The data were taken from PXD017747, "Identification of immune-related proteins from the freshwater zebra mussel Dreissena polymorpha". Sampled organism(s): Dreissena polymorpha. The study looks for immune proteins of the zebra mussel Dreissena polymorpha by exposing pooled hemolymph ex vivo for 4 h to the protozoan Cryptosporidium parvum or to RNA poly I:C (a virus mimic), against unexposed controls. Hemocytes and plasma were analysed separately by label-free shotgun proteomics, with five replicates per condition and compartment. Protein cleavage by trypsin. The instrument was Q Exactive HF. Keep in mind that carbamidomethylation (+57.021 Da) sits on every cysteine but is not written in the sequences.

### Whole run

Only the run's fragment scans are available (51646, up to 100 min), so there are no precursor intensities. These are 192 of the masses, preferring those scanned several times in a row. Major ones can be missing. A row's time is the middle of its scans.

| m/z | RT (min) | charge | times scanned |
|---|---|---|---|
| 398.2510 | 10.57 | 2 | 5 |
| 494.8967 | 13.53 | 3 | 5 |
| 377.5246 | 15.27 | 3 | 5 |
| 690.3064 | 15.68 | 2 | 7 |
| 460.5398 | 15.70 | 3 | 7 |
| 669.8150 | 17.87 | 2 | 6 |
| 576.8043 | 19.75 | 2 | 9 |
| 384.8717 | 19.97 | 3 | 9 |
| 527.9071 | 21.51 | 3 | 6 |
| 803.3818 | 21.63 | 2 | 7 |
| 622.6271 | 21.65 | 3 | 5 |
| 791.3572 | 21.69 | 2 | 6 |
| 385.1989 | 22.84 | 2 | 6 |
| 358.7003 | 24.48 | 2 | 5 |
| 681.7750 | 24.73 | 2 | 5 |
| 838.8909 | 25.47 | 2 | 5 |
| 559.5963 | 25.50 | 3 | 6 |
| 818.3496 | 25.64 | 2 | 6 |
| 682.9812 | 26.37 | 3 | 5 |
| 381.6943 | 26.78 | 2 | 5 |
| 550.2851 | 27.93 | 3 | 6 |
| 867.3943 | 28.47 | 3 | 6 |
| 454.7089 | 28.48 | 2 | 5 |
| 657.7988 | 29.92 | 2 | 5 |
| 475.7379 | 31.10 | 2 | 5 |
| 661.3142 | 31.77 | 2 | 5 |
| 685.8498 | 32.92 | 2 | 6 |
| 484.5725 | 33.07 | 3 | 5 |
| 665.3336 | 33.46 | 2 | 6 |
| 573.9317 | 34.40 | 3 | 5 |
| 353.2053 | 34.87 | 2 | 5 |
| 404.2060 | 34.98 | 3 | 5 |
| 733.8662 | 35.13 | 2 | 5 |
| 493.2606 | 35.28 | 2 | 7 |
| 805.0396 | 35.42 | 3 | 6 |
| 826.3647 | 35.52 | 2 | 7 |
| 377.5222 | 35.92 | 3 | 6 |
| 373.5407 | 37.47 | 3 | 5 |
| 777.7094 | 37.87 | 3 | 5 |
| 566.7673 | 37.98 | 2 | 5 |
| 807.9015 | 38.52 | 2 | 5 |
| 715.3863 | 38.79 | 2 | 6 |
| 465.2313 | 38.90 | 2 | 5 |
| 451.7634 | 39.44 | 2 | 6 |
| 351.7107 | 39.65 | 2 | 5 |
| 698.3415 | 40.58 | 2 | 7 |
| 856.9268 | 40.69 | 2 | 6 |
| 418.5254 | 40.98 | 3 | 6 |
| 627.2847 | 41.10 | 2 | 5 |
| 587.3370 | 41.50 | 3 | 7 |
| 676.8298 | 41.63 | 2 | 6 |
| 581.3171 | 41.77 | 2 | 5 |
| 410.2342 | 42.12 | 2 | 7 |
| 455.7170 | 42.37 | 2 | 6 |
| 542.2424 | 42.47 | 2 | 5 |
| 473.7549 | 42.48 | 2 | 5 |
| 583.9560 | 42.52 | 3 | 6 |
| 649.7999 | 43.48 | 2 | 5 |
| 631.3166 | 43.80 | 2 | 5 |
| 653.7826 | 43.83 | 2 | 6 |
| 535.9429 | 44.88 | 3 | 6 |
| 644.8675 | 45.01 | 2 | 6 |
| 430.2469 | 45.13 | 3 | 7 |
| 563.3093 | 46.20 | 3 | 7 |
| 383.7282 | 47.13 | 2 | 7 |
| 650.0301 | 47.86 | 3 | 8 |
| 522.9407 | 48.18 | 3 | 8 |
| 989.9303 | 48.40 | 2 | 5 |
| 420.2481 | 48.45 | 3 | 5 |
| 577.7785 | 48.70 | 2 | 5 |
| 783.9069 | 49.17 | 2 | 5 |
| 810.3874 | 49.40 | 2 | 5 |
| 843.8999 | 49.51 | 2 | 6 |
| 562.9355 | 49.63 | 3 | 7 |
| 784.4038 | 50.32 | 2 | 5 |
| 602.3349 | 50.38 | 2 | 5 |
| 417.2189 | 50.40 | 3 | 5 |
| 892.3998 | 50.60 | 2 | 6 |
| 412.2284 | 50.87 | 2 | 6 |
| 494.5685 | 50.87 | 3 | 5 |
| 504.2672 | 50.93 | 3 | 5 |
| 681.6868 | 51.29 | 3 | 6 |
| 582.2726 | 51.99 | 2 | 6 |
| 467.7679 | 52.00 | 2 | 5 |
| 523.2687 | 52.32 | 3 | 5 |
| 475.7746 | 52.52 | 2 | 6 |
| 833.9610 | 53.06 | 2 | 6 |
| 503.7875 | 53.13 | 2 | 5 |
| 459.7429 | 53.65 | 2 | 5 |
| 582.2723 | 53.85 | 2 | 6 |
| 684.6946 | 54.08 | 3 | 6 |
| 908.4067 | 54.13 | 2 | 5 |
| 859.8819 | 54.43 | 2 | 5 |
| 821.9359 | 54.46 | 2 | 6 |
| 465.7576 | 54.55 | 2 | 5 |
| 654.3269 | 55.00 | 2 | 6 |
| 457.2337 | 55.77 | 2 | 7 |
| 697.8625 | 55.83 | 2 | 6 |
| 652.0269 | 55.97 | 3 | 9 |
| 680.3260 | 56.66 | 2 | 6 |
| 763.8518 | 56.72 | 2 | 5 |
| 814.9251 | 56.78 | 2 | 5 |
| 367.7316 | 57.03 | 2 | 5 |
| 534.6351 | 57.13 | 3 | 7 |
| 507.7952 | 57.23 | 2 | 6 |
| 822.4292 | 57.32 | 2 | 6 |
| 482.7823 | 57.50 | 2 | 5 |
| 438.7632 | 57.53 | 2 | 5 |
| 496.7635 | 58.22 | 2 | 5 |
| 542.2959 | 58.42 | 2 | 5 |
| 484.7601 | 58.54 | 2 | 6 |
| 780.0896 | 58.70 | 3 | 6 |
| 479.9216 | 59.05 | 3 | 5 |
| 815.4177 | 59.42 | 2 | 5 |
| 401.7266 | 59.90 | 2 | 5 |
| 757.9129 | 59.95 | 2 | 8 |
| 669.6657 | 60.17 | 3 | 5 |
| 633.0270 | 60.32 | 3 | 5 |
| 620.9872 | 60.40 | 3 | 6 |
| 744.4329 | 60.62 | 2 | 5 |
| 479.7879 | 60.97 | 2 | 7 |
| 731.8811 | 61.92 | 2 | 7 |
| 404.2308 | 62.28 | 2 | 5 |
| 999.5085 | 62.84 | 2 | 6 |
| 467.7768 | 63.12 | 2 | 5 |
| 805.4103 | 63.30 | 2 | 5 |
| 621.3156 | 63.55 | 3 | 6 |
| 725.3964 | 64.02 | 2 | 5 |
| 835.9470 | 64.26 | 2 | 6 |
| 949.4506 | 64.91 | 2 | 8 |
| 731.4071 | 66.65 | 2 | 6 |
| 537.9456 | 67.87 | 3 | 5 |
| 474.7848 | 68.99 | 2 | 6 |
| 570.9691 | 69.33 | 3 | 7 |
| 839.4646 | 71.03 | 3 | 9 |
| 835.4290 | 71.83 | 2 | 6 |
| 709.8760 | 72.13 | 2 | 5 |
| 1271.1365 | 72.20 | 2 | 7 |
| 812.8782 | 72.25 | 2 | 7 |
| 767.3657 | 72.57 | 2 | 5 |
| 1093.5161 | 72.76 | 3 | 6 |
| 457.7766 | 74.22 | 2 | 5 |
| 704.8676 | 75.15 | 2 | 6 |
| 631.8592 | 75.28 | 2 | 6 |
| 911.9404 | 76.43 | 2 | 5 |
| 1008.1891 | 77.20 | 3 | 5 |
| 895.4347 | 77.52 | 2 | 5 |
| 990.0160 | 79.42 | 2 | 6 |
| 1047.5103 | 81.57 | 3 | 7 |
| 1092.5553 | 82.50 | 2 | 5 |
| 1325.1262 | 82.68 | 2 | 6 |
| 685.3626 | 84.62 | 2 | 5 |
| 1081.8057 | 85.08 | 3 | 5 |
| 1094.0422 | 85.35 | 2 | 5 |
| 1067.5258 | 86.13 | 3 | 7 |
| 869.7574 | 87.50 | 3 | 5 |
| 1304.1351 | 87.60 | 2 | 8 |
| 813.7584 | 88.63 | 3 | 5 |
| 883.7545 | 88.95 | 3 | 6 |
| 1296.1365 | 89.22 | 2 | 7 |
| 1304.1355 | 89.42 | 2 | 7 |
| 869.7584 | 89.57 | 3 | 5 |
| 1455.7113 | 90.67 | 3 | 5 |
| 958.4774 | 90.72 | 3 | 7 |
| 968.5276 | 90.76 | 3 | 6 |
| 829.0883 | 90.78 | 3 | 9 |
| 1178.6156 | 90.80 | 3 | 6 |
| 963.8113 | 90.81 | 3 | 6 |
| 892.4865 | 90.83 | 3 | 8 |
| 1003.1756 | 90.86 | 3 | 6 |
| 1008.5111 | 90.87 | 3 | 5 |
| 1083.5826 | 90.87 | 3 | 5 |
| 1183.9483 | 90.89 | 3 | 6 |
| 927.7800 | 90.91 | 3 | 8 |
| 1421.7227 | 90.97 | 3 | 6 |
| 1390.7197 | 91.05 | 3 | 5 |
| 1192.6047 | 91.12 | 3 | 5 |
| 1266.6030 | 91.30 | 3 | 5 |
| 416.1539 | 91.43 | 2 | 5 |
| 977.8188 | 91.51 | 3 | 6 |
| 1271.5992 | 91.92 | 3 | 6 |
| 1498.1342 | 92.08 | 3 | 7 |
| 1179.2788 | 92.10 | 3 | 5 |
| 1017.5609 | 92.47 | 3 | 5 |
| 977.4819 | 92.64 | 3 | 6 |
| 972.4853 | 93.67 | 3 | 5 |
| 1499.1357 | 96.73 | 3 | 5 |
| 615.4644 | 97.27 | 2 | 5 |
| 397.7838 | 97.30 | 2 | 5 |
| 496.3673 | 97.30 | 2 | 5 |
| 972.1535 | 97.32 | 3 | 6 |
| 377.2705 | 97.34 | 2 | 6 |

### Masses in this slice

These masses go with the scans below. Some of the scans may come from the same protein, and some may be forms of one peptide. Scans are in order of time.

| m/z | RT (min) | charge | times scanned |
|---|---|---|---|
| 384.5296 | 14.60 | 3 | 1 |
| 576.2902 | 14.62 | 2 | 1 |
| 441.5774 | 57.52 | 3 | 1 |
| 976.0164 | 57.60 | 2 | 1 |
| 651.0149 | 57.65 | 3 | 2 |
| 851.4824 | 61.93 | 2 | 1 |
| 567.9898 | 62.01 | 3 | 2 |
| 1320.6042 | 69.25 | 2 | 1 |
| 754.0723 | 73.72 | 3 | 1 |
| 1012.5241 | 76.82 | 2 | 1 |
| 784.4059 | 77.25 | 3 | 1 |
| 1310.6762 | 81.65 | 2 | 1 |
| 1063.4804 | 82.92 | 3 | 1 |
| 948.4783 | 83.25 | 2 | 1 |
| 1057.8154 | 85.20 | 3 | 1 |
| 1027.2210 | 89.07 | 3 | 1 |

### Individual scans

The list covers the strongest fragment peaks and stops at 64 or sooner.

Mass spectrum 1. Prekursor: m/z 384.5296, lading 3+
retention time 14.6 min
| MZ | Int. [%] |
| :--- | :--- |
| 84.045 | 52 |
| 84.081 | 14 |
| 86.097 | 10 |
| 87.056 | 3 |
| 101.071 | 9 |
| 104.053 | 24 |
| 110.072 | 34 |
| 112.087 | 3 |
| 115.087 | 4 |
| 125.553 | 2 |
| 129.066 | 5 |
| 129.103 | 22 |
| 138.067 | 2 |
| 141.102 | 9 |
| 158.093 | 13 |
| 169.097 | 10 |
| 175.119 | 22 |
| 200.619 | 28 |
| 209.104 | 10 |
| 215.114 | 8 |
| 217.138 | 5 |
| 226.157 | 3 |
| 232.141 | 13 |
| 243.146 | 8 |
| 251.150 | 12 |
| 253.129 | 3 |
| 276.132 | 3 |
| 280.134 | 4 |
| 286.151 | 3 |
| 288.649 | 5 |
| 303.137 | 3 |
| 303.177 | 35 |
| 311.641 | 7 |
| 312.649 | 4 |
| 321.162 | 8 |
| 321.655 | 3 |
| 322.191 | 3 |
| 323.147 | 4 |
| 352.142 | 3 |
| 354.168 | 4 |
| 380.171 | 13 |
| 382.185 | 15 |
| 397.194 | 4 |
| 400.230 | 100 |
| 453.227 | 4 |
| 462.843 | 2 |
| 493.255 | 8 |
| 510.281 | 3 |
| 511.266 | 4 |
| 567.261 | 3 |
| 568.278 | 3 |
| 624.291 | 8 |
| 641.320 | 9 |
Peak assignments: 175.119 = y1 +R | 232.141 = y2 +G | 303.177 = y3 +A | 400.230 = y4 +P | 200.619 = y4++ | 453.227 = b4 | 624.291 = b6 +NG | 312.649 = b6++ | 158.093 = y1-NH3 | 215.114 = y2-NH3 | 286.151 = y3-NH3 | 511.266 = y5-NH3 | 568.278 = y6-NH3 | 217.138 = a2 | 129.066 = AG internal | 141.102 = PA-CO internal | 169.097 = PA internal | 209.104 = HA internal | 251.150 = LH internal | 323.147 = HAN internal | 84.045 = immonium Q-NH3 | 86.097 = immonium L/I | 87.056 = immonium N | 101.071 = immonium Q | 104.053 = immonium M | 110.072 = immonium H | 112.087 = immonium R-NH3
Top candidate: MLHANGQPAGR (0.99)
Protein: NTR domain-containing protein (DPMN_187031, A0A9D4DN93)

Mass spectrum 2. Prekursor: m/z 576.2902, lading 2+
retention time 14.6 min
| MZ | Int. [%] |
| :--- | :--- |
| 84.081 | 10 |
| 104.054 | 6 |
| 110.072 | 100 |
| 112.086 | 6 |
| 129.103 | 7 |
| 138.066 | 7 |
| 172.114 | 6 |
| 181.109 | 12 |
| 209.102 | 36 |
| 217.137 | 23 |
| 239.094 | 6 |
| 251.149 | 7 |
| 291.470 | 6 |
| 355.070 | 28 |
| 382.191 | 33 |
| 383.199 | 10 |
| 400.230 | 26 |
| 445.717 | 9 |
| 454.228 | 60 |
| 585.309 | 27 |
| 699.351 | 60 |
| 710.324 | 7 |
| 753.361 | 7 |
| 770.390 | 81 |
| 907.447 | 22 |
Peak assignments: 400.230 = y4 | 585.309 = y6 +GQ | 699.351 = y7 +N | 770.390 = y8 +A | 907.447 = y9 +H | 454.228 = y9++ | 382.191 = b3 +MLH | 753.361 = y8-NH3 | 445.717 = y9-NH3++ | 217.137 = a2 | 181.109 = HA-CO internal | 209.102 = HA internal | 251.149 = LH internal | 104.054 = immonium M | 110.072 = immonium H | 112.086 = immonium R-NH3
Top candidate: MLHANGQPAGR (0.99)
Protein: NTR domain-containing protein (DPMN_187031, A0A9D4DN93)

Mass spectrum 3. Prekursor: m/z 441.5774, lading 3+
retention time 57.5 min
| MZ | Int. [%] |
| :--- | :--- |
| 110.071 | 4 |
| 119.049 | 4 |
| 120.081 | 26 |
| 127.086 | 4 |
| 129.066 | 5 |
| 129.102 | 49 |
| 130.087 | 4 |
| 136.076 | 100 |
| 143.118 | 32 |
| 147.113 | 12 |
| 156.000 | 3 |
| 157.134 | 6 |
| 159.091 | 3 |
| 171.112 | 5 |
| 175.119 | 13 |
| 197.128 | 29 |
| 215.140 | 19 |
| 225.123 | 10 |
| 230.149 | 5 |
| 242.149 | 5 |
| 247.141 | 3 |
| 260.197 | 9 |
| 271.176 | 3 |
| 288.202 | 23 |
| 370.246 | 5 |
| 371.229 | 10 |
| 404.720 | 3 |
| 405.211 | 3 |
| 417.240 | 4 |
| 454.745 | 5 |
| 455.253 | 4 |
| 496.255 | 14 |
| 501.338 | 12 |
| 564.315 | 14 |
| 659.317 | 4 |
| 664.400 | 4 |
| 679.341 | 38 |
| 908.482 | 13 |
Peak assignments: 147.113 = y1 +K | 260.197 = y2 +I | 501.338 = y4 +IQ | 664.400 = y5 +Y | 496.255 = b4 | 659.317 = b5 +Y | 129.102 = y1-H2O | 130.087 = y1-NH3 | 370.246 = y3-H2O | 371.229 = y3-NH3 | 405.211 = YIQ internal | 120.081 = immonium F | 136.076 = immonium Y
Top candidate: KGFYYYIQIK (0.99)
Protein: a variant or close relative of NTR domain-containing protein (DPMN_187031, A0A9D4DN93)

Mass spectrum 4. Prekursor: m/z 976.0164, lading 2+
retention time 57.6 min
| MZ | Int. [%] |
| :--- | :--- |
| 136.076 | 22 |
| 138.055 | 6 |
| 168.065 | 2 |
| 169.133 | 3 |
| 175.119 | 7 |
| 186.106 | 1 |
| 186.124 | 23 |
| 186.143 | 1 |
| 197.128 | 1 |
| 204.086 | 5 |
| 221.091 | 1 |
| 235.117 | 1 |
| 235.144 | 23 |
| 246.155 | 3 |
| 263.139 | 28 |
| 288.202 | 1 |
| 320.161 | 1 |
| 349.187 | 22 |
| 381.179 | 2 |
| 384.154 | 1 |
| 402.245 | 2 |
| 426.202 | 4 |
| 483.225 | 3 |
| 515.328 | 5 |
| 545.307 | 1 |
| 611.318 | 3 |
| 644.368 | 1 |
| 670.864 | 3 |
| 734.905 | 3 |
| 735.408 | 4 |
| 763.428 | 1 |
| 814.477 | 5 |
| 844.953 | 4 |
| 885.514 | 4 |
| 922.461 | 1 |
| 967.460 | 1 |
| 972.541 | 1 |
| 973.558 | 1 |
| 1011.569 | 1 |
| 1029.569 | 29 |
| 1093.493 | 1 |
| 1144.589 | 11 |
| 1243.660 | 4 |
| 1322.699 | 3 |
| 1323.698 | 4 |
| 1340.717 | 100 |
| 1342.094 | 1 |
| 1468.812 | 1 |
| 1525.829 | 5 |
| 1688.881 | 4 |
Peak assignments: 175.119 = y1 +R | 288.202 = y2 +I | 402.245 = y3 +N | 515.328 = y4 +I | 644.368 = y5 +E | 814.477 = y7 +GL | 885.514 = y8 +A | 972.541 = y9 +S | 1029.569 = y10 +G | 1144.589 = y11 +D | 1243.660 = y12 +V | 1340.717 = y13 +P | 670.864 = y13++ | 1468.812 = y14 +K | 734.905 = y14++ | 1525.829 = y15 +G | 763.428 = y15++ | 1688.881 = y16 +Y | 844.953 = y16++ | 263.139 = b2 +YV | 426.202 = b3 +Y | 483.225 = b4 +G | 611.318 = b5 +K | 922.461 = b8 +PVD | 1322.699 = y13-H2O | 1323.698 = y13-NH3 | 235.144 = a2 | 169.133 = PV-CO internal | 186.124 = GK internal | 197.128 = PV internal | 221.091 = YG internal | 320.161 = VYG internal | 349.187 = YGK internal | 136.076 = immonium Y | 735.408 = y14++ isotope
Top candidate: YVYGKPVDGSAGLEINIR (0.99)
Protein: NTR domain-containing protein (DPMN_187031, A0A9D4DN93)

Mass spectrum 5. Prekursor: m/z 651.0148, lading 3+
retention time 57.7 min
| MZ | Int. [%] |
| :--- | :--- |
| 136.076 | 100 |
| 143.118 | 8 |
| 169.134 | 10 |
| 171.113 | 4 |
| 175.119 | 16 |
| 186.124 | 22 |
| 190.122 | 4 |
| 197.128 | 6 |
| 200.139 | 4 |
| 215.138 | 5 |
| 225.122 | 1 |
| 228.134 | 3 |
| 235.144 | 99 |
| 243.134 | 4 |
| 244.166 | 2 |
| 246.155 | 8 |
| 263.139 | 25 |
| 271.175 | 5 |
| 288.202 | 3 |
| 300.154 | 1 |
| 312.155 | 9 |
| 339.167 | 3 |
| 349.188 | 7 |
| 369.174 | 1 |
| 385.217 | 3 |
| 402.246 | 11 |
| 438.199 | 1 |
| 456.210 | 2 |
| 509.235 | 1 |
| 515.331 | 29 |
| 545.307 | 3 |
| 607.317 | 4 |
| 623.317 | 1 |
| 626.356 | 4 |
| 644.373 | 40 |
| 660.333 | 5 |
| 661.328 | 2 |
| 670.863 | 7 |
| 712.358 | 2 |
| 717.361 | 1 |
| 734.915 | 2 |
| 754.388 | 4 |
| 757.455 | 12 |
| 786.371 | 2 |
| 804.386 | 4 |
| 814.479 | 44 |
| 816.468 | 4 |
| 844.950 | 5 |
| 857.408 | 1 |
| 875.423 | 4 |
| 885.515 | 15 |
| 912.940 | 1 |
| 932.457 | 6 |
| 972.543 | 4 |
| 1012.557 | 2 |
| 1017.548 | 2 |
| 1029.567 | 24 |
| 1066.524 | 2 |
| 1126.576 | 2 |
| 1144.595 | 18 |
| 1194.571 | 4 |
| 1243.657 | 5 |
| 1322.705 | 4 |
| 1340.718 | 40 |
Same neutral mass as scan 4, in a different charge state and at about the same time. Shared peaks include that scan's y9, y10, y11, y12, y13, y13++, y14++ and y16++.
Peak assignments: 175.119 = y1 +R | 288.202 = y2 +I | 402.246 = y3 +N | 515.331 = y4 +I | 644.373 = y5 +E | 757.455 = y6 +L | 814.479 = y7 +G | 885.515 = y8 +A | 972.543 = y9 +S | 1029.567 = y10 +G | 1144.595 = y11 +D | 1243.657 = y12 +V | 1340.718 = y13 +P | 670.863 = y13++ | 734.915 = y14++ +K | 844.950 = y16++ +YG | 263.139 = b2 +YV | 1066.524 = b10 | 1194.571 = b12 +AG | 271.175 = y2-NH3 | 385.217 = y3-NH3 | 626.356 = y5-H2O | 1126.576 = y11-H2O | 1322.705 = y13-H2O | 235.144 = a2 | 143.118 = GL-CO internal | 169.134 = PV-CO internal | 171.113 = GL internal | 186.124 = GK internal | 197.128 = PV internal | 200.139 = IN-CO internal | 215.138 = LE-CO internal | 225.122 = LE-H2O internal | 228.134 = IN internal | 243.134 = LE internal | 300.154 = GLE internal | 312.155 = PVD internal | 349.188 = YGK internal | 369.174 = PVDG internal | 456.210 = PVDGS internal | 136.076 = immonium Y
Top candidate: YVYGKPVDGSAGLEINIR (0.99)
Protein: NTR domain-containing protein (DPMN_187031, A0A9D4DN93)

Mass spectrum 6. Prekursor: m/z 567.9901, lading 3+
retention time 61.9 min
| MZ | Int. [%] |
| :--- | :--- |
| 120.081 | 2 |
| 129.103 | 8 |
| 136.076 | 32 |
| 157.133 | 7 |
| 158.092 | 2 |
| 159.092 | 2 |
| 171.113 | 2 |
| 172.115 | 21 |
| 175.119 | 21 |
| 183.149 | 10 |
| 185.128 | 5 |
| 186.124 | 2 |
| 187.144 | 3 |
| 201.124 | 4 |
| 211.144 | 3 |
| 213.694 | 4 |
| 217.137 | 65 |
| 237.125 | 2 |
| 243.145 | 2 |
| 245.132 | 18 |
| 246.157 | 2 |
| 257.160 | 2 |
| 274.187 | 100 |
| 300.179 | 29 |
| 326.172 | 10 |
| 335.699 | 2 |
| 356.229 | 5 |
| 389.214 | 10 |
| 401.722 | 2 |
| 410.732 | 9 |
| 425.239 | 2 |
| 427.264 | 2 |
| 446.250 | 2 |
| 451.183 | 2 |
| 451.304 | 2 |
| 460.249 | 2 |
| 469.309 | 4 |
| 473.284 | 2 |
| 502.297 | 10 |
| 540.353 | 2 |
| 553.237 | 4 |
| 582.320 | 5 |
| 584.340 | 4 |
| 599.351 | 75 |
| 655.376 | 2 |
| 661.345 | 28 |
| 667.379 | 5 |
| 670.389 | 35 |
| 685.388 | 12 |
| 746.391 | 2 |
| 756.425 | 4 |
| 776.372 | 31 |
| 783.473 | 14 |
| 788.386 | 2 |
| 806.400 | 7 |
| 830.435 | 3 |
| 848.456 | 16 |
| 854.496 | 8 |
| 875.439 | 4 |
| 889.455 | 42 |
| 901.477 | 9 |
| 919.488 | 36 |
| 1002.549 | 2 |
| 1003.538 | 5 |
Peak assignments: 175.119 = y1 +R | 274.187 = y2 +V | 389.214 = y3 +D | 502.297 = y4 +I | 599.351 = y5 +P | 300.179 = y5++ | 670.389 = y6 +A | 335.699 = y6++ | 783.473 = y7 +I | 171.113 = b2 +LG | 356.229 = b4 +GK | 469.309 = b5 +L | 584.340 = b6 +D | 685.388 = b7 +T | 848.456 = b8 +Y | 919.488 = b9 +A | 460.249 = b9++ | 158.092 = y1-NH3 | 257.160 = y2-NH3 | 582.320 = y5-NH3 | 451.304 = b5-H2O | 667.379 = b7-H2O | 830.435 = b8-H2O | 901.477 = b9-H2O | 157.133 = AI-CO internal | 183.149 = PI-CO internal | 185.128 = AI internal | 186.124 = GK internal | 211.144 = PI internal | 243.145 = GGK internal | 326.172 = PID internal | 425.239 = PIDV internal | 451.183 = DTYA internal | 136.076 = immonium Y
Top candidate: LGGKLDTYAIAPIDVR (0.99)
Protein: a variant or close relative of NTR domain-containing protein (DPMN_187031, A0A9D4DN93)
Probably co-isolated: MIIDGMNIAR, 2+, precursor 567.29. Ions: 245.132 = b2 | 246.157 = y2 | 473.284 = y4 | 661.345 = y6 | 776.372 = y7 | 889.455 = y8

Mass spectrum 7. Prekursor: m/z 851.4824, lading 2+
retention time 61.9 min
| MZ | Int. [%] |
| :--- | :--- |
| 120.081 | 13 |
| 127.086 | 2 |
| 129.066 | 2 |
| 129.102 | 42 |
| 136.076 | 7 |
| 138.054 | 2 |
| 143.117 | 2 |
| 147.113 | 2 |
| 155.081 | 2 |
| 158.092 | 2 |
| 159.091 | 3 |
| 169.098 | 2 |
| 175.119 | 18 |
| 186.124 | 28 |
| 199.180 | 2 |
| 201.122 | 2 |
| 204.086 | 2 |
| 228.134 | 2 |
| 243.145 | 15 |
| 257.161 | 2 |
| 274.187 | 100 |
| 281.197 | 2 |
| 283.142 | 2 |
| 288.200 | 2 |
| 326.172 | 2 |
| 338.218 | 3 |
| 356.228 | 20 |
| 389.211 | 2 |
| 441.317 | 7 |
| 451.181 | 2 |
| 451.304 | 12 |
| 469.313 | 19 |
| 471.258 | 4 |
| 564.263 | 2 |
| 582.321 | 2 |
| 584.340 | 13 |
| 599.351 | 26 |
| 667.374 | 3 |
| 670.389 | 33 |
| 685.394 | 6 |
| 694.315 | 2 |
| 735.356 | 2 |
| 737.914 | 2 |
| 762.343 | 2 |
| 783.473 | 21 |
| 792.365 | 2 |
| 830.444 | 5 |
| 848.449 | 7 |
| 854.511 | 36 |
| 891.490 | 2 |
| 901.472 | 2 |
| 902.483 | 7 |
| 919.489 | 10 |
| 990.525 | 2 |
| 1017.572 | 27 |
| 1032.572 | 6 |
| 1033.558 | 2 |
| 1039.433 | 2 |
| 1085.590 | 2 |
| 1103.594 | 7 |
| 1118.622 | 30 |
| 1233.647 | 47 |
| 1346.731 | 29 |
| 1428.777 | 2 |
The same neutral mass as scan 6, in a different charge state and at about the same time. Shared peaks include scan 6's b8, b9, y1, y2, y3, y5, y6 and y7.
Peak assignments: 175.119 = y1 +R | 274.187 = y2 +V | 389.211 = y3 +D | 599.351 = y5 +PI | 670.389 = y6 +A | 783.473 = y7 +I | 854.511 = y8 +A | 1017.572 = y9 +Y | 1118.622 = y10 +T | 1233.647 = y11 +D | 1346.731 = y12 +L | 737.914 = y13++ +K | 228.134 = b3 +LGG | 356.228 = b4 +K | 469.313 = b5 +L | 584.340 = b6 +D | 685.394 = b7 +T | 848.449 = b8 +Y | 919.489 = b9 +A | 1032.572 = b10 +I | 1428.777 = b14 | 158.092 = y1-NH3 | 257.161 = y2-NH3 | 582.321 = y5-NH3 | 338.218 = b4-H2O | 451.304 = b5-H2O | 667.374 = b7-H2O | 830.444 = b8-H2O | 901.472 = b9-H2O | 1085.590 = b11-H2O | 143.117 = a2 | 441.317 = a5 | 891.490 = a9 | 169.098 = AP internal | 186.124 = GK internal | 243.145 = GGK internal | 326.172 = PID internal | 451.181 = DTYA internal | 136.076 = immonium Y
Top candidate: LGGKLDTYAIAPIDVR (0.99)
Protein: a variant or close relative of NTR domain-containing protein (DPMN_187031, A0A9D4DN93)

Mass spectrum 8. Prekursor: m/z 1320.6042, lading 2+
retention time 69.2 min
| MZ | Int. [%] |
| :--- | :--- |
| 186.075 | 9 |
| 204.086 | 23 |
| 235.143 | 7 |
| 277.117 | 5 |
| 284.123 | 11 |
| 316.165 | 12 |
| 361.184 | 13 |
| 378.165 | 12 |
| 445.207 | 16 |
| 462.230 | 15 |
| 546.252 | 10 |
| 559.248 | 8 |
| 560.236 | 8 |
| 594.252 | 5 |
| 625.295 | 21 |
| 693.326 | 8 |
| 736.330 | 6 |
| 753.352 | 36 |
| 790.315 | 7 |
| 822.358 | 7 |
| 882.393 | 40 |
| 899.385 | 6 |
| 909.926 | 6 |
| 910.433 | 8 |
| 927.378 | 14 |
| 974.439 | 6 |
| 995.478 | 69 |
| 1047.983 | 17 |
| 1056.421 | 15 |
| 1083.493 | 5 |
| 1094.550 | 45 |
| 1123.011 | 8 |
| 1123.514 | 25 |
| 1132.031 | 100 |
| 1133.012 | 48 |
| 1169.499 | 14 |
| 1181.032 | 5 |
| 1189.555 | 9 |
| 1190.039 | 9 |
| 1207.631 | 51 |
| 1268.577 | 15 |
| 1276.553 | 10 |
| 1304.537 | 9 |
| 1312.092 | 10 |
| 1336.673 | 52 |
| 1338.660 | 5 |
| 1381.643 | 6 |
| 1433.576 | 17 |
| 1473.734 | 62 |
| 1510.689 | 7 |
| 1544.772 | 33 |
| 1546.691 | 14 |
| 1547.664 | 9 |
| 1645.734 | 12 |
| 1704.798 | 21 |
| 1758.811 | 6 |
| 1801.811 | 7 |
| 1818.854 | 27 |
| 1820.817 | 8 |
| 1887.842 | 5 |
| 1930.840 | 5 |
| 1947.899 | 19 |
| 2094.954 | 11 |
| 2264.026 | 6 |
Peak assignments: 361.184 = y3 +GER | 462.230 = y4 +T | 625.295 = y5 +Y | 753.352 = y6 +Q | 882.393 = y7 +E | 995.478 = y8 +L | 1094.550 = y9 +V | 1207.631 = y10 +L | 1336.673 = y11 +E | 1473.734 = y12 +H | 1544.772 = y13 +A | 1704.798 = y14 +C | 1818.854 = y15 +N | 909.926 = y15++ | 1947.899 = y16 +E | 974.439 = y16++ | 2094.954 = y17 +F | 1047.983 = y17++ | 1083.493 = y18++ +A | 1132.031 = y19++ +P | 1189.555 = y20++ +D | 378.165 = b3 +VYD | 546.252 = b5 +PA | 693.326 = b6 +F | 822.358 = b7 +E | 1304.537 = b11 | 1433.576 = b12 +E | 1645.734 = b14 +LV | 1758.811 = b15 +L | 1887.842 = b16 +E | 445.207 = y4-NH3 | 736.330 = y6-NH3 | 1801.811 = y15-NH3 | 1930.840 = y16-NH3 | 1123.011 = y19-H2O++ | 1123.514 = y19-NH3++ | 1181.032 = y20-NH3++ | 235.143 = a2 | 1312.092 = prec-NH3++ | 277.117 = FE internal | 284.123 = DPA internal | 316.165 = PAF internal | 559.248 = PAFEN internal | 910.433 = y15++ isotope
Top candidate: VYDPAFENCAHELVLEQYTGER (0.99)
Protein: NTR domain-containing protein (DPMN_187031, A0A9D4DN93)

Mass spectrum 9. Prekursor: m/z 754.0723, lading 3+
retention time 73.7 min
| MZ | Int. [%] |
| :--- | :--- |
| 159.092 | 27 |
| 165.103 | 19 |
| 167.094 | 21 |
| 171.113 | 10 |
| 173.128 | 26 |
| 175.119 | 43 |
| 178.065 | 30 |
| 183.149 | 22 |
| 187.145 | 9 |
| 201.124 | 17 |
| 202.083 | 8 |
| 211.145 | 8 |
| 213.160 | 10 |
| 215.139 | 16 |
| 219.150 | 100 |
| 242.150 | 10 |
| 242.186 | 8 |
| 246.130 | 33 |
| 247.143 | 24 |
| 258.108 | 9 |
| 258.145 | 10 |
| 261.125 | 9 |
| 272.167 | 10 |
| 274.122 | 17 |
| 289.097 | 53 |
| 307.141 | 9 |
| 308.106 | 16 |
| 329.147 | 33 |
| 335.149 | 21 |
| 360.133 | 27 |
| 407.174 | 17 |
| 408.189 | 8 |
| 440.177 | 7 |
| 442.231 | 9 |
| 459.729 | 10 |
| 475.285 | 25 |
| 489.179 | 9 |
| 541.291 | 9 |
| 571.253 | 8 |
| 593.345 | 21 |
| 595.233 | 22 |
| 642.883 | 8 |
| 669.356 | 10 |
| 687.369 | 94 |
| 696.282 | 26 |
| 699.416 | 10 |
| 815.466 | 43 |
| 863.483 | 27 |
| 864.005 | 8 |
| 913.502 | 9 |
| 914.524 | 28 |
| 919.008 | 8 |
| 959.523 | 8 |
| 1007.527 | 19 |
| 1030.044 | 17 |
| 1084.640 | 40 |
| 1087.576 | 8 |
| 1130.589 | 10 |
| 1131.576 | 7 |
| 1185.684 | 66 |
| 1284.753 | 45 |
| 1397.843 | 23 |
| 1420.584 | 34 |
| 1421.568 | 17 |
Peak assignments: 475.285 = y4 | 687.369 = y6 +PD | 815.466 = y7 +K | 914.524 = y8 +V | 1084.640 = y10 +GL | 1185.684 = y11 +T | 593.345 = y11++ | 1284.753 = y12 +V | 642.883 = y12++ | 1397.843 = y13 +I | 699.416 = y13++ | 863.483 = y16++ +AEQ | 1007.527 = y18++ +CQ | 247.143 = b2 +VF | 407.174 = b3 +C | 258.145 = y2-NH3 | 669.356 = y6-H2O | 919.008 = y17-NH3++ | 219.150 = a2 | 171.113 = GL internal | 173.128 = VT-CO internal | 201.124 = VT internal | 213.160 = IV internal | 242.150 = QI internal | 258.108 = EQ internal | 289.097 = CQ internal | 308.106 = FC internal | 329.147 = QAE internal | 360.133 = CQA internal | 442.231 = AEQI internal | 489.179 = CQAE internal
Top candidate: VFCQAEQIVTGLVKPDSLQK (0.99)
Protein: a variant or close relative of NTR domain-containing protein (DPMN_187031, A0A9D4DN93)

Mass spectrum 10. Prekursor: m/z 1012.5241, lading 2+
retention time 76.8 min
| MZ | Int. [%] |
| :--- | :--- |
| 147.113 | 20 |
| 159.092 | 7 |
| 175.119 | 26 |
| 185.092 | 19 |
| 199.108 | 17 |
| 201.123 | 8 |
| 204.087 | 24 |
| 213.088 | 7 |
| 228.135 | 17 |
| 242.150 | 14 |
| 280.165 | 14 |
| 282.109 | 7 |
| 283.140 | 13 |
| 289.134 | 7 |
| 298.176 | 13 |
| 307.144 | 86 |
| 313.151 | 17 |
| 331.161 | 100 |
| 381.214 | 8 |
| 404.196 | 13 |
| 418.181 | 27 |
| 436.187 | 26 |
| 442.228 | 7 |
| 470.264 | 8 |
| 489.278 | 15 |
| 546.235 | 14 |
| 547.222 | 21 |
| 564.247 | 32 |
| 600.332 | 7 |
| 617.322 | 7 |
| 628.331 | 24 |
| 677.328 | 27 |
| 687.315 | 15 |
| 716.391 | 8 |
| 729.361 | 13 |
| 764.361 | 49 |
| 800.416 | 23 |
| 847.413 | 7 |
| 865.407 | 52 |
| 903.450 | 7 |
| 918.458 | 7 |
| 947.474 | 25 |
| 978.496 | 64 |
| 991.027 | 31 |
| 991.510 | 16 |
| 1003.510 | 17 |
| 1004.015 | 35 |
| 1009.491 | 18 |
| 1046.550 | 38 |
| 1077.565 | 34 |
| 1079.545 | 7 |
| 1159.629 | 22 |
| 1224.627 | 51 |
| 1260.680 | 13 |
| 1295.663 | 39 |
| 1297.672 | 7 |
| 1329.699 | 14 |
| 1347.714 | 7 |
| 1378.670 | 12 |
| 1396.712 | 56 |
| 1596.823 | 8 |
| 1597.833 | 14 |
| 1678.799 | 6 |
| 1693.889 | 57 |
Peak assignments: 147.113 = y1 +K | 307.144 = y2 +C | 436.187 = y3 +E | 564.247 = y4 +Q | 677.328 = y5 +L | 764.361 = y6 +S | 865.407 = y7 +T | 978.496 = y8 +L | 1077.565 = y9 +V | 1224.627 = y10 +F | 1295.663 = y11 +A | 1396.712 = y12 +T | 1596.823 = y14 +SL | 1693.889 = y15 +P | 331.161 = b3 +KSD | 628.331 = b6 +PSL | 800.416 = b8 +TA | 947.474 = b9 +F | 1046.550 = b10 +V | 1159.629 = b11 +L | 1260.680 = b12 +T | 1347.714 = b13 +S | 289.134 = y2-H2O | 418.181 = y3-H2O | 546.235 = y4-H2O | 547.222 = y4-NH3 | 199.108 = b2-NH3 | 313.151 = b3-H2O | 1329.699 = b13-H2O | 600.332 = a6 | 1003.510 = prec-H2O++ | 1004.015 = prec-NH3++ | 185.092 = PS internal | 201.123 = SL internal | 213.088 = DP internal | 242.150 = LQ internal | 280.165 = PSL-H2O internal | 298.176 = PSL internal | 470.264 = PSLTA internal | 1597.833 = y14 isotope
Top candidate: KSDPSLTAFVLTSLQECK (0.99)
Protein: a variant or close relative of NTR domain-containing protein (DPMN_187031, A0A9D4DN93)

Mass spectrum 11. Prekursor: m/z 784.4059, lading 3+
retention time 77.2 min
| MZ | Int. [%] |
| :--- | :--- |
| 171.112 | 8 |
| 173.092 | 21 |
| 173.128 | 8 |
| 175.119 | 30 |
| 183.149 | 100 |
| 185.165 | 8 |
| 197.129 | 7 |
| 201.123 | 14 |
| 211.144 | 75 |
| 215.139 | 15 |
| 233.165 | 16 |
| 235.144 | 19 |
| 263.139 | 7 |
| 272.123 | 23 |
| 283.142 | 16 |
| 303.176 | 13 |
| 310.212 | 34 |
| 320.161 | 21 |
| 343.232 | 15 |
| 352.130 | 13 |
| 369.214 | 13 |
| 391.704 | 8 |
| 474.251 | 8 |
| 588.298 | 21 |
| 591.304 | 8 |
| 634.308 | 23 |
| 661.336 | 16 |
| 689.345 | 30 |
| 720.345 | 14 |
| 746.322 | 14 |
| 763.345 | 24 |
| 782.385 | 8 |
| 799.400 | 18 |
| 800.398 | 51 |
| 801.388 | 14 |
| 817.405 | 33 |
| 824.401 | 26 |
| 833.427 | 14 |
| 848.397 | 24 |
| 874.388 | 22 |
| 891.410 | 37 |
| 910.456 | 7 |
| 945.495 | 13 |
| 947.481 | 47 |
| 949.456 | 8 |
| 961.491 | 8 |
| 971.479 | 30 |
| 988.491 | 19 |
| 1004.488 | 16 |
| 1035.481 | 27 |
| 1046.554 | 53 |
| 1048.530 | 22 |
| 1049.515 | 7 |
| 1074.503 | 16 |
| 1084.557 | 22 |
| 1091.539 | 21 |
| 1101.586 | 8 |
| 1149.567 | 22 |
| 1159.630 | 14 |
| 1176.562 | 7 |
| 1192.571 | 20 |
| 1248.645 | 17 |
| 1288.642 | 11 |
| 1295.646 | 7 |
Compared with scan 10, this peptide measures about 327.16 Da heavier. Recurring here: scan 10's b9, b10 and b11. Moved by the same mass: that scan's y2 to 634.308 (y4 here), y3 to 763.345 (y5 here), y4 to 891.410 (y6 here), y5 to 1004.488 (y7 here), y6 to 1091.539 (y8 here).
Peak assignments: 175.119 = y1 +R | 303.176 = y2 +Q | 634.308 = y4 +CK[Carbamyl] | 763.345 = y5 +E | 891.410 = y6 +Q | 1004.488 = y7 +L | 1091.539 = y8 +S | 1192.571 = y9 +T | 947.481 = b9 | 474.251 = b9++ | 1046.554 = b10 +V | 1159.630 = b11 +L | 746.322 = y5-NH3 | 874.388 = y6-NH3 | 1074.503 = y8-NH3 | 1288.642 = y10-NH3 | 910.456 = y15-NH3++ | 391.704 = b8-H2O++ | 320.161 = TAF internal
Top candidate: KSDPSLTAFVLTSLQECK[Carbamyl]QR (0.90)
Protein: a variant or close relative of NTR domain-containing protein (DPMN_187031, A0A9D4DN93)

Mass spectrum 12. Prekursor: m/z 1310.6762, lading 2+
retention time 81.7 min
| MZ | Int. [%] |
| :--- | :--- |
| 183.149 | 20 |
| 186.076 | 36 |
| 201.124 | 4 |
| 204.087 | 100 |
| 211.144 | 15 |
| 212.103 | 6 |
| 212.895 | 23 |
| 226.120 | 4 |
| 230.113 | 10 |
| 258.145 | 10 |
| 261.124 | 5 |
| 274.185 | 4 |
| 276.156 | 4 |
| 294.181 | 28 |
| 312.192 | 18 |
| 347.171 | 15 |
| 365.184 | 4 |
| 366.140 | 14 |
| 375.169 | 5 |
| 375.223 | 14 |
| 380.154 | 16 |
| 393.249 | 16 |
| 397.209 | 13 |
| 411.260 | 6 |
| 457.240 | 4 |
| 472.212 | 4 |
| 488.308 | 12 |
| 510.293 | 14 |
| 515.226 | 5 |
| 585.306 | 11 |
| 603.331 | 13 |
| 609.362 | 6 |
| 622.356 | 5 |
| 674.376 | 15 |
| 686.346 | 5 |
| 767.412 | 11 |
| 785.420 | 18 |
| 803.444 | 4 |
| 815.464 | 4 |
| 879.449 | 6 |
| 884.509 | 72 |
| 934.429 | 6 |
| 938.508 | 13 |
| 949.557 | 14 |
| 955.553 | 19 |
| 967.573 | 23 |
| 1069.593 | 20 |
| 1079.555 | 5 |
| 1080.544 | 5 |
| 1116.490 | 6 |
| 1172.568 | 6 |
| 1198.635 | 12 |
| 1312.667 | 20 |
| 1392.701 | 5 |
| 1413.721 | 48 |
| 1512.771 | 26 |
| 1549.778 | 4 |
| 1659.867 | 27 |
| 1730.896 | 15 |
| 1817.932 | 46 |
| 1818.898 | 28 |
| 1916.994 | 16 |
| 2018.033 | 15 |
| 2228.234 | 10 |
Peak assignments: 276.156 = y2 +EK | 375.223 = y3 +V | 488.308 = y4 +I | 603.331 = y5 +D | 674.376 = y6 +A | 884.509 = y8 +PI | 955.553 = y9 +A | 1069.593 = y10 +N | 1198.635 = y11 +E | 1312.667 = y12 +N | 1413.721 = y13 +T | 1512.771 = y14 +V | 1659.867 = y15 +F | 1730.896 = y16 +A | 1817.932 = y17 +S | 1916.994 = y18 +V | 230.113 = b3 +AGT | 803.444 = b8 | 2018.033 = b20 | 258.145 = y2-H2O | 938.508 = y9-NH3 | 212.103 = b3-H2O | 375.169 = b4-H2O | 472.212 = b5-H2O | 585.306 = b6-H2O | 686.346 = b7-H2O | 785.420 = b8-H2O | 183.149 = PI-CO internal | 201.124 = TV internal | 211.144 = PI internal | 261.124 = YP internal | 294.181 = PIT-H2O internal | 312.192 = PIT internal | 397.209 = PIAD internal | 411.260 = PITV internal | 510.293 = PIADI internal | 609.362 = PIADIV internal
Top candidate: AGTYPITVSAFVTNENAPIADIVEK (0.99)
Protein: a variant or close relative of NTR domain-containing protein (DPMN_187031, A0A9D4DN93)

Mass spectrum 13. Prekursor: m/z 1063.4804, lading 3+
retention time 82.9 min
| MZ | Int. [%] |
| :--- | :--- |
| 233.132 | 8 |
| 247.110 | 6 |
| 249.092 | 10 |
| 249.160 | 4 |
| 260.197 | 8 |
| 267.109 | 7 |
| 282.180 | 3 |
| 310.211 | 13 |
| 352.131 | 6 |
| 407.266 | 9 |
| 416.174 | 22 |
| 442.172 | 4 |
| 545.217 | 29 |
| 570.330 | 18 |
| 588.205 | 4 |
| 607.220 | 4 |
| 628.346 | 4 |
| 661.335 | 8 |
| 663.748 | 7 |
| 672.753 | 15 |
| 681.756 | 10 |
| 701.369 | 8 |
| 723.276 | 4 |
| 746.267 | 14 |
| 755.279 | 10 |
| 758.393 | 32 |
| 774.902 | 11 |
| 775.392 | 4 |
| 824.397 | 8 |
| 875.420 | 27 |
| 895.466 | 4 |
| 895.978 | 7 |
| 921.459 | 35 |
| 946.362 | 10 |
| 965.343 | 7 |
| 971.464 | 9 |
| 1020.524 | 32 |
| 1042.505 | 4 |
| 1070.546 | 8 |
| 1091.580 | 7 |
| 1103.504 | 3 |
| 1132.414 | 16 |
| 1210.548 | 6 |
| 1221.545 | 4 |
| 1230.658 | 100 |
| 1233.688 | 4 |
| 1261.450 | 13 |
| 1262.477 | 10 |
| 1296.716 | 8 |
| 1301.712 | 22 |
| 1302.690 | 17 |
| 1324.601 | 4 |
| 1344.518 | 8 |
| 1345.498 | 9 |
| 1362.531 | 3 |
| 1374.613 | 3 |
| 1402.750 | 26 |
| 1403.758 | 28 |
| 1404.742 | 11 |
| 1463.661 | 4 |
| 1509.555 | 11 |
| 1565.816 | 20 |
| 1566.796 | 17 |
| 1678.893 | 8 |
Peak assignments: 260.197 = y2 +LK | 407.266 = y3 +F | 570.330 = y4 +Y | 701.369 = y5 +M | 758.393 = y6 +G | 921.459 = y7 +Y | 1020.524 = y8 +V | 1230.658 = y10 +PI | 1402.750 = y12 +TA | 1565.816 = y13 +Y | 1678.893 = y14 +I | 774.902 = y13-NH3++ | 946.362 = b8-H2O | 1132.414 = b10-H2O | 282.180 = API internal | 310.211 = PIV internal | 352.131 = YGM internal | 661.335 = PIVYGM internal | 1403.758 = y12 isotope
Top candidate: MFNEPQGCGEQTMIYTAPIVYGMYFLK (0.90)
Protein: a variant or close relative of NTR domain-containing protein (DPMN_187031, A0A9D4DN93)

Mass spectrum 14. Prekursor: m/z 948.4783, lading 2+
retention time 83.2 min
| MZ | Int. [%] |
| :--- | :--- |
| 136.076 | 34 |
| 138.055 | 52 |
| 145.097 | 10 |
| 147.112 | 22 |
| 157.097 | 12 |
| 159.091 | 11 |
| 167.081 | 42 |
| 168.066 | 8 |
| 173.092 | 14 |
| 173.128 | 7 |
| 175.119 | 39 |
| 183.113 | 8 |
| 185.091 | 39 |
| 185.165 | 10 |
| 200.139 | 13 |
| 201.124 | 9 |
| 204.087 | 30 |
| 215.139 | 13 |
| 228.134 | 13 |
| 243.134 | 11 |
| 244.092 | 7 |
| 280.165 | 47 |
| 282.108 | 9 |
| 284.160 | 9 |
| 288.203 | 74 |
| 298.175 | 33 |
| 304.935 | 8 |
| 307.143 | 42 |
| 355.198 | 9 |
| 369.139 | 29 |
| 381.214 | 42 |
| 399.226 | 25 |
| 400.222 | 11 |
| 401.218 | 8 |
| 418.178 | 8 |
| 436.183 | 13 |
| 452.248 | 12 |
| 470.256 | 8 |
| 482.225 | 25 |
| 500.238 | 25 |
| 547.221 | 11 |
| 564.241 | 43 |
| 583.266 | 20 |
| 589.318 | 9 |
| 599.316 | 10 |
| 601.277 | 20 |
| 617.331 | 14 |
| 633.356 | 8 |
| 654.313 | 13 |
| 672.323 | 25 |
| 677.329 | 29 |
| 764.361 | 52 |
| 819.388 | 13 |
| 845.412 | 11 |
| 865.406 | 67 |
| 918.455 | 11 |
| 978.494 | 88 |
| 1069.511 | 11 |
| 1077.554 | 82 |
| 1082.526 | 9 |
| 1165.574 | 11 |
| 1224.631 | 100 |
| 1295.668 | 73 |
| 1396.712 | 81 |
Compared with scan 10, the neutral mass is about 128.09 Da lighter. Shared peaks include that scan's y5, y6, y7, y8, y9, y10, y11 and y12. Shifted by that mass: scan 10's b6 to 500.238 (b5 here), b8 to 672.323 (b7 here), b9 to 819.388 (b8 here), b10 to 918.455 (b9 here).
Peak assignments: 147.112 = y1 +K | 307.143 = y2 +C | 436.183 = y3 +E | 564.241 = y4 +Q | 677.329 = y5 +L | 764.361 = y6 +S | 865.406 = y7 +T | 978.494 = y8 +L | 1077.554 = y9 +V | 1224.631 = y10 +F | 1295.668 = y11 +A | 1396.712 = y12 +T | 500.238 = b5 | 601.277 = b6 +T | 672.323 = b7 +A | 819.388 = b8 +F | 918.455 = b9 +V | 418.178 = y3-H2O | 547.221 = y4-NH3 | 282.108 = b3-H2O | 369.139 = b4-H2O | 482.225 = b5-H2O | 583.266 = b6-H2O | 654.313 = b7-H2O | 145.097 = TA-CO internal | 157.097 = PS-CO internal | 167.081 = PS-H2O internal | 173.092 = TA internal | 173.128 = SL-CO internal | 183.113 = SL-H2O internal | 185.091 = PS internal | 201.124 = SL internal | 215.139 = LT internal | 280.165 = PSL-H2O internal | 298.175 = PSL internal | 399.226 = PSLT internal | 617.331 = PSLTAF internal
Top candidate: SDPSLTAFVLTSLQECK (0.99)
Protein: a variant or close relative of NTR domain-containing protein (DPMN_187031, A0A9D4DN93)

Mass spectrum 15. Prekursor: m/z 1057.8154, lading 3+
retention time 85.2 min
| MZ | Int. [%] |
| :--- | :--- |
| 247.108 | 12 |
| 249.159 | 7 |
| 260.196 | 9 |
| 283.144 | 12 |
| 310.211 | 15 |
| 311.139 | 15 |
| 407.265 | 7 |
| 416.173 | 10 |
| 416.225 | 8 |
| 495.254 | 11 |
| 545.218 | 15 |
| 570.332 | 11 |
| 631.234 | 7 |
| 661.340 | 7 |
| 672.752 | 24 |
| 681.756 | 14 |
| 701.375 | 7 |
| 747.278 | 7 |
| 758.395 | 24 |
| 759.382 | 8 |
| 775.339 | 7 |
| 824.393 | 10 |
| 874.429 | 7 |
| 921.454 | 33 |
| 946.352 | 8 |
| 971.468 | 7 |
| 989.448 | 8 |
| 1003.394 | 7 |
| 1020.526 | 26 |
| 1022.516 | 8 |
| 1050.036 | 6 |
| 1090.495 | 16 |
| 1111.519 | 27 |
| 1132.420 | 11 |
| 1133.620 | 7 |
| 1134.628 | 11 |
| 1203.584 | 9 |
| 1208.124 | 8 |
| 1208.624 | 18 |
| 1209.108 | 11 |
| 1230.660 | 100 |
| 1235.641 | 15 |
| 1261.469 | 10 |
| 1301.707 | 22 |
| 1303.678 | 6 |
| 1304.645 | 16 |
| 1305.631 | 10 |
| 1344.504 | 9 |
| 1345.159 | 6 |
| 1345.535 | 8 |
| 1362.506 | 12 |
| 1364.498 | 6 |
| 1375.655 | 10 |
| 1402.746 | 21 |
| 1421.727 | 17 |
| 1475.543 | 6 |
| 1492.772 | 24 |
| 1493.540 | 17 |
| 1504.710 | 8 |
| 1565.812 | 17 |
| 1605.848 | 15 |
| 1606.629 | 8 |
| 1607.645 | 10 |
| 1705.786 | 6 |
Relative to scan 13, this peptide measures about 16.99 Da lighter. Recurring here: scan 13's y4, y5, y6, y7, y8, y10, y12 and y13.
Peak assignments: 260.196 = y2 +LK | 407.265 = y3 +F | 570.332 = y4 +Y | 701.375 = y5 +M | 758.395 = y6 +G | 921.454 = y7 +Y | 1020.526 = y8 +V | 1133.620 = y9 +I | 1230.660 = y10 +P | 1301.707 = y11 +A | 1402.746 = y12 +T | 1565.812 = y13 +Y | 1261.469 = b11 | 1362.506 = b12 +T | 1493.540 = b13 +M | 1606.629 = b14 +I | 946.352 = b8-H2O | 1003.394 = b9-H2O | 1132.420 = b10-H2O | 1344.504 = b12-H2O | 1475.543 = b13-H2O | 283.144 = YF-CO internal | 310.211 = PIV internal | 311.139 = YF internal | 661.340 = PIVYGM internal | 1607.645 = b14 isotope
Top candidate: MFNEPQGCGEQ[Ammonia-loss]TMIYTAPIVYGMYFLK (0.50); or MFN[Ammonia-loss]EPQGCGEQTMIYTAPIVYGMYFLK (0.15); or MFNEPQ[Ammonia-loss]GCGEQTMIYTAPIVYGMYFLK (0.05)
These differ only in where the modification sits.
Protein: a variant or close relative of NTR domain-containing protein (DPMN_187031, A0A9D4DN93), if the peptide is right

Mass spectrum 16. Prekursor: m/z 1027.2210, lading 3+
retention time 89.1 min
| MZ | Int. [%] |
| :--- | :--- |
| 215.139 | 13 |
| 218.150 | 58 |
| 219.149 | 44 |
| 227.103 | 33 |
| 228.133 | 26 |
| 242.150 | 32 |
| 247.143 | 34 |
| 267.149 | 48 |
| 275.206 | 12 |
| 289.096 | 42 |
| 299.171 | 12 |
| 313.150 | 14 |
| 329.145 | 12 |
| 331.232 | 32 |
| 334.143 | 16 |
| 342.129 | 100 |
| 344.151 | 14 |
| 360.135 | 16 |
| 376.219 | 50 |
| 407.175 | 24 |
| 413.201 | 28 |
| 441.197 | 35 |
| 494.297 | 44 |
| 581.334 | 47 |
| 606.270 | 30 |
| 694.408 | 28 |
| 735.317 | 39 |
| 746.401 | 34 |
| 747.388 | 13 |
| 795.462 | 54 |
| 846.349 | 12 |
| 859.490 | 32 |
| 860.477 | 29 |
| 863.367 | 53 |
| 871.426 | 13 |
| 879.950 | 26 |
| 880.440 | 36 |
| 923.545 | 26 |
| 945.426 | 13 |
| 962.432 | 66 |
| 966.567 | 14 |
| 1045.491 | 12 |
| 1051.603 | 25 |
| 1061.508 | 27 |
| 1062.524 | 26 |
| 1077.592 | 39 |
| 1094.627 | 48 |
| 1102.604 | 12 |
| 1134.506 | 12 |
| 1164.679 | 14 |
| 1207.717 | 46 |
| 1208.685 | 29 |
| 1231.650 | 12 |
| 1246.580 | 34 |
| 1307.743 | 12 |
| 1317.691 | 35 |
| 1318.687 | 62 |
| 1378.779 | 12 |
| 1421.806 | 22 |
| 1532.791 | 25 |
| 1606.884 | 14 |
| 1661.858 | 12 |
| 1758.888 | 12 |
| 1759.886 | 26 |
Peak assignments: 581.334 = y5 | 694.408 = y6 +L | 795.462 = y7 +T | 966.567 = y8 +K[Carbamyl] | 1094.627 = y9 +Q | 1207.717 = y10 +L | 247.143 = b2 +VF | 407.175 = b3 +C | 606.270 = b5 +QA | 735.317 = b6 +E | 863.367 = b7 +Q | 1077.592 = y9-NH3 | 1164.679 = y21-NH3++ | 846.349 = b7-NH3 | 219.149 = a2 | 329.145 = QAE internal | 360.135 = CQA internal | 413.201 = PDSL internal
Top candidate: VFCQAEQIVTGLVKPDSLQK[Carbamyl]TLAYISK (0.40)
Protein: a variant or close relative of NTR domain-containing protein (DPMN_187031, A0A9D4DN93), if the peptide is right

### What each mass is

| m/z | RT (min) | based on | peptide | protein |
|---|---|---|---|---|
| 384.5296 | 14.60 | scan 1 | MLHANGQPAGR | NTR domain-containing protein (A0A9D4DN93) |
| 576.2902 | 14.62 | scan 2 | MLHANGQPAGR | NTR domain-containing protein (A0A9D4DN93) |
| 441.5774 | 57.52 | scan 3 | KGFYYYIQIK | a variant or close relative of NTR domain-containing protein (A0A9D4DN93) |
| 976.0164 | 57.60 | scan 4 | YVYGKPVDGSAGLEINIR | NTR domain-containing protein (A0A9D4DN93) |
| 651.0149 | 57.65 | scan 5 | YVYGKPVDGSAGLEINIR | NTR domain-containing protein (A0A9D4DN93) |
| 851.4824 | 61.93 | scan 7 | LGGKLDTYAIAPIDVR | a variant or close relative of NTR domain-containing protein (A0A9D4DN93) |
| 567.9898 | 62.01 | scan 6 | LGGKLDTYAIAPIDVR | a variant or close relative of NTR domain-containing protein (A0A9D4DN93) |
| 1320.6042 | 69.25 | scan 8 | VYDPAFENCAHELVLEQYTGER | NTR domain-containing protein (A0A9D4DN93) |
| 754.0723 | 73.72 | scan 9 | VFCQAEQIVTGLVKPDSLQK | a variant or close relative of NTR domain-containing protein (A0A9D4DN93) |
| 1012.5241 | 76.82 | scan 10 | KSDPSLTAFVLTSLQECK | a variant or close relative of NTR domain-containing protein (A0A9D4DN93) |
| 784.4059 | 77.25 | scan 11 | KSDPSLTAFVLTSLQECK[Carbamyl]QR | a variant or close relative of NTR domain-containing protein (A0A9D4DN93) |
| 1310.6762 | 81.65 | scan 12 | AGTYPITVSAFVTNENAPIADIVEK | a variant or close relative of NTR domain-containing protein (A0A9D4DN93) |
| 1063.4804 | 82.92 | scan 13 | MFNEPQGCGEQTMIYTAPIVYGMYFLK | a variant or close relative of NTR domain-containing protein (A0A9D4DN93) |
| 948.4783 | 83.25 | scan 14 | SDPSLTAFVLTSLQECK | a variant or close relative of NTR domain-containing protein (A0A9D4DN93) |
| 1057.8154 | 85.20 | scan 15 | MFNEPQGCGEQ[Ammonia-loss]TMIYTAPIVYGMYFLK (uncertain) | a variant or close relative of NTR domain-containing protein (A0A9D4DN93), if the peptide is right |
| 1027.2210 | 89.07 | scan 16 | VFCQAEQIVTGLVKPDSLQK[Carbamyl]TLAYISK (only a guess) | a variant or close relative of NTR domain-containing protein (A0A9D4DN93), if the peptide is right |

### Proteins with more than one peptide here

- Scans 1, 2, 3, 4, 5, 6, 7, 8, 9, 10, 11, 12, 13 and 14: 11 peptides of NTR domain-containing protein (DPMN_187031, A0A9D4DN93) or of its close relatives. Scans 15 and 16 may belong here too.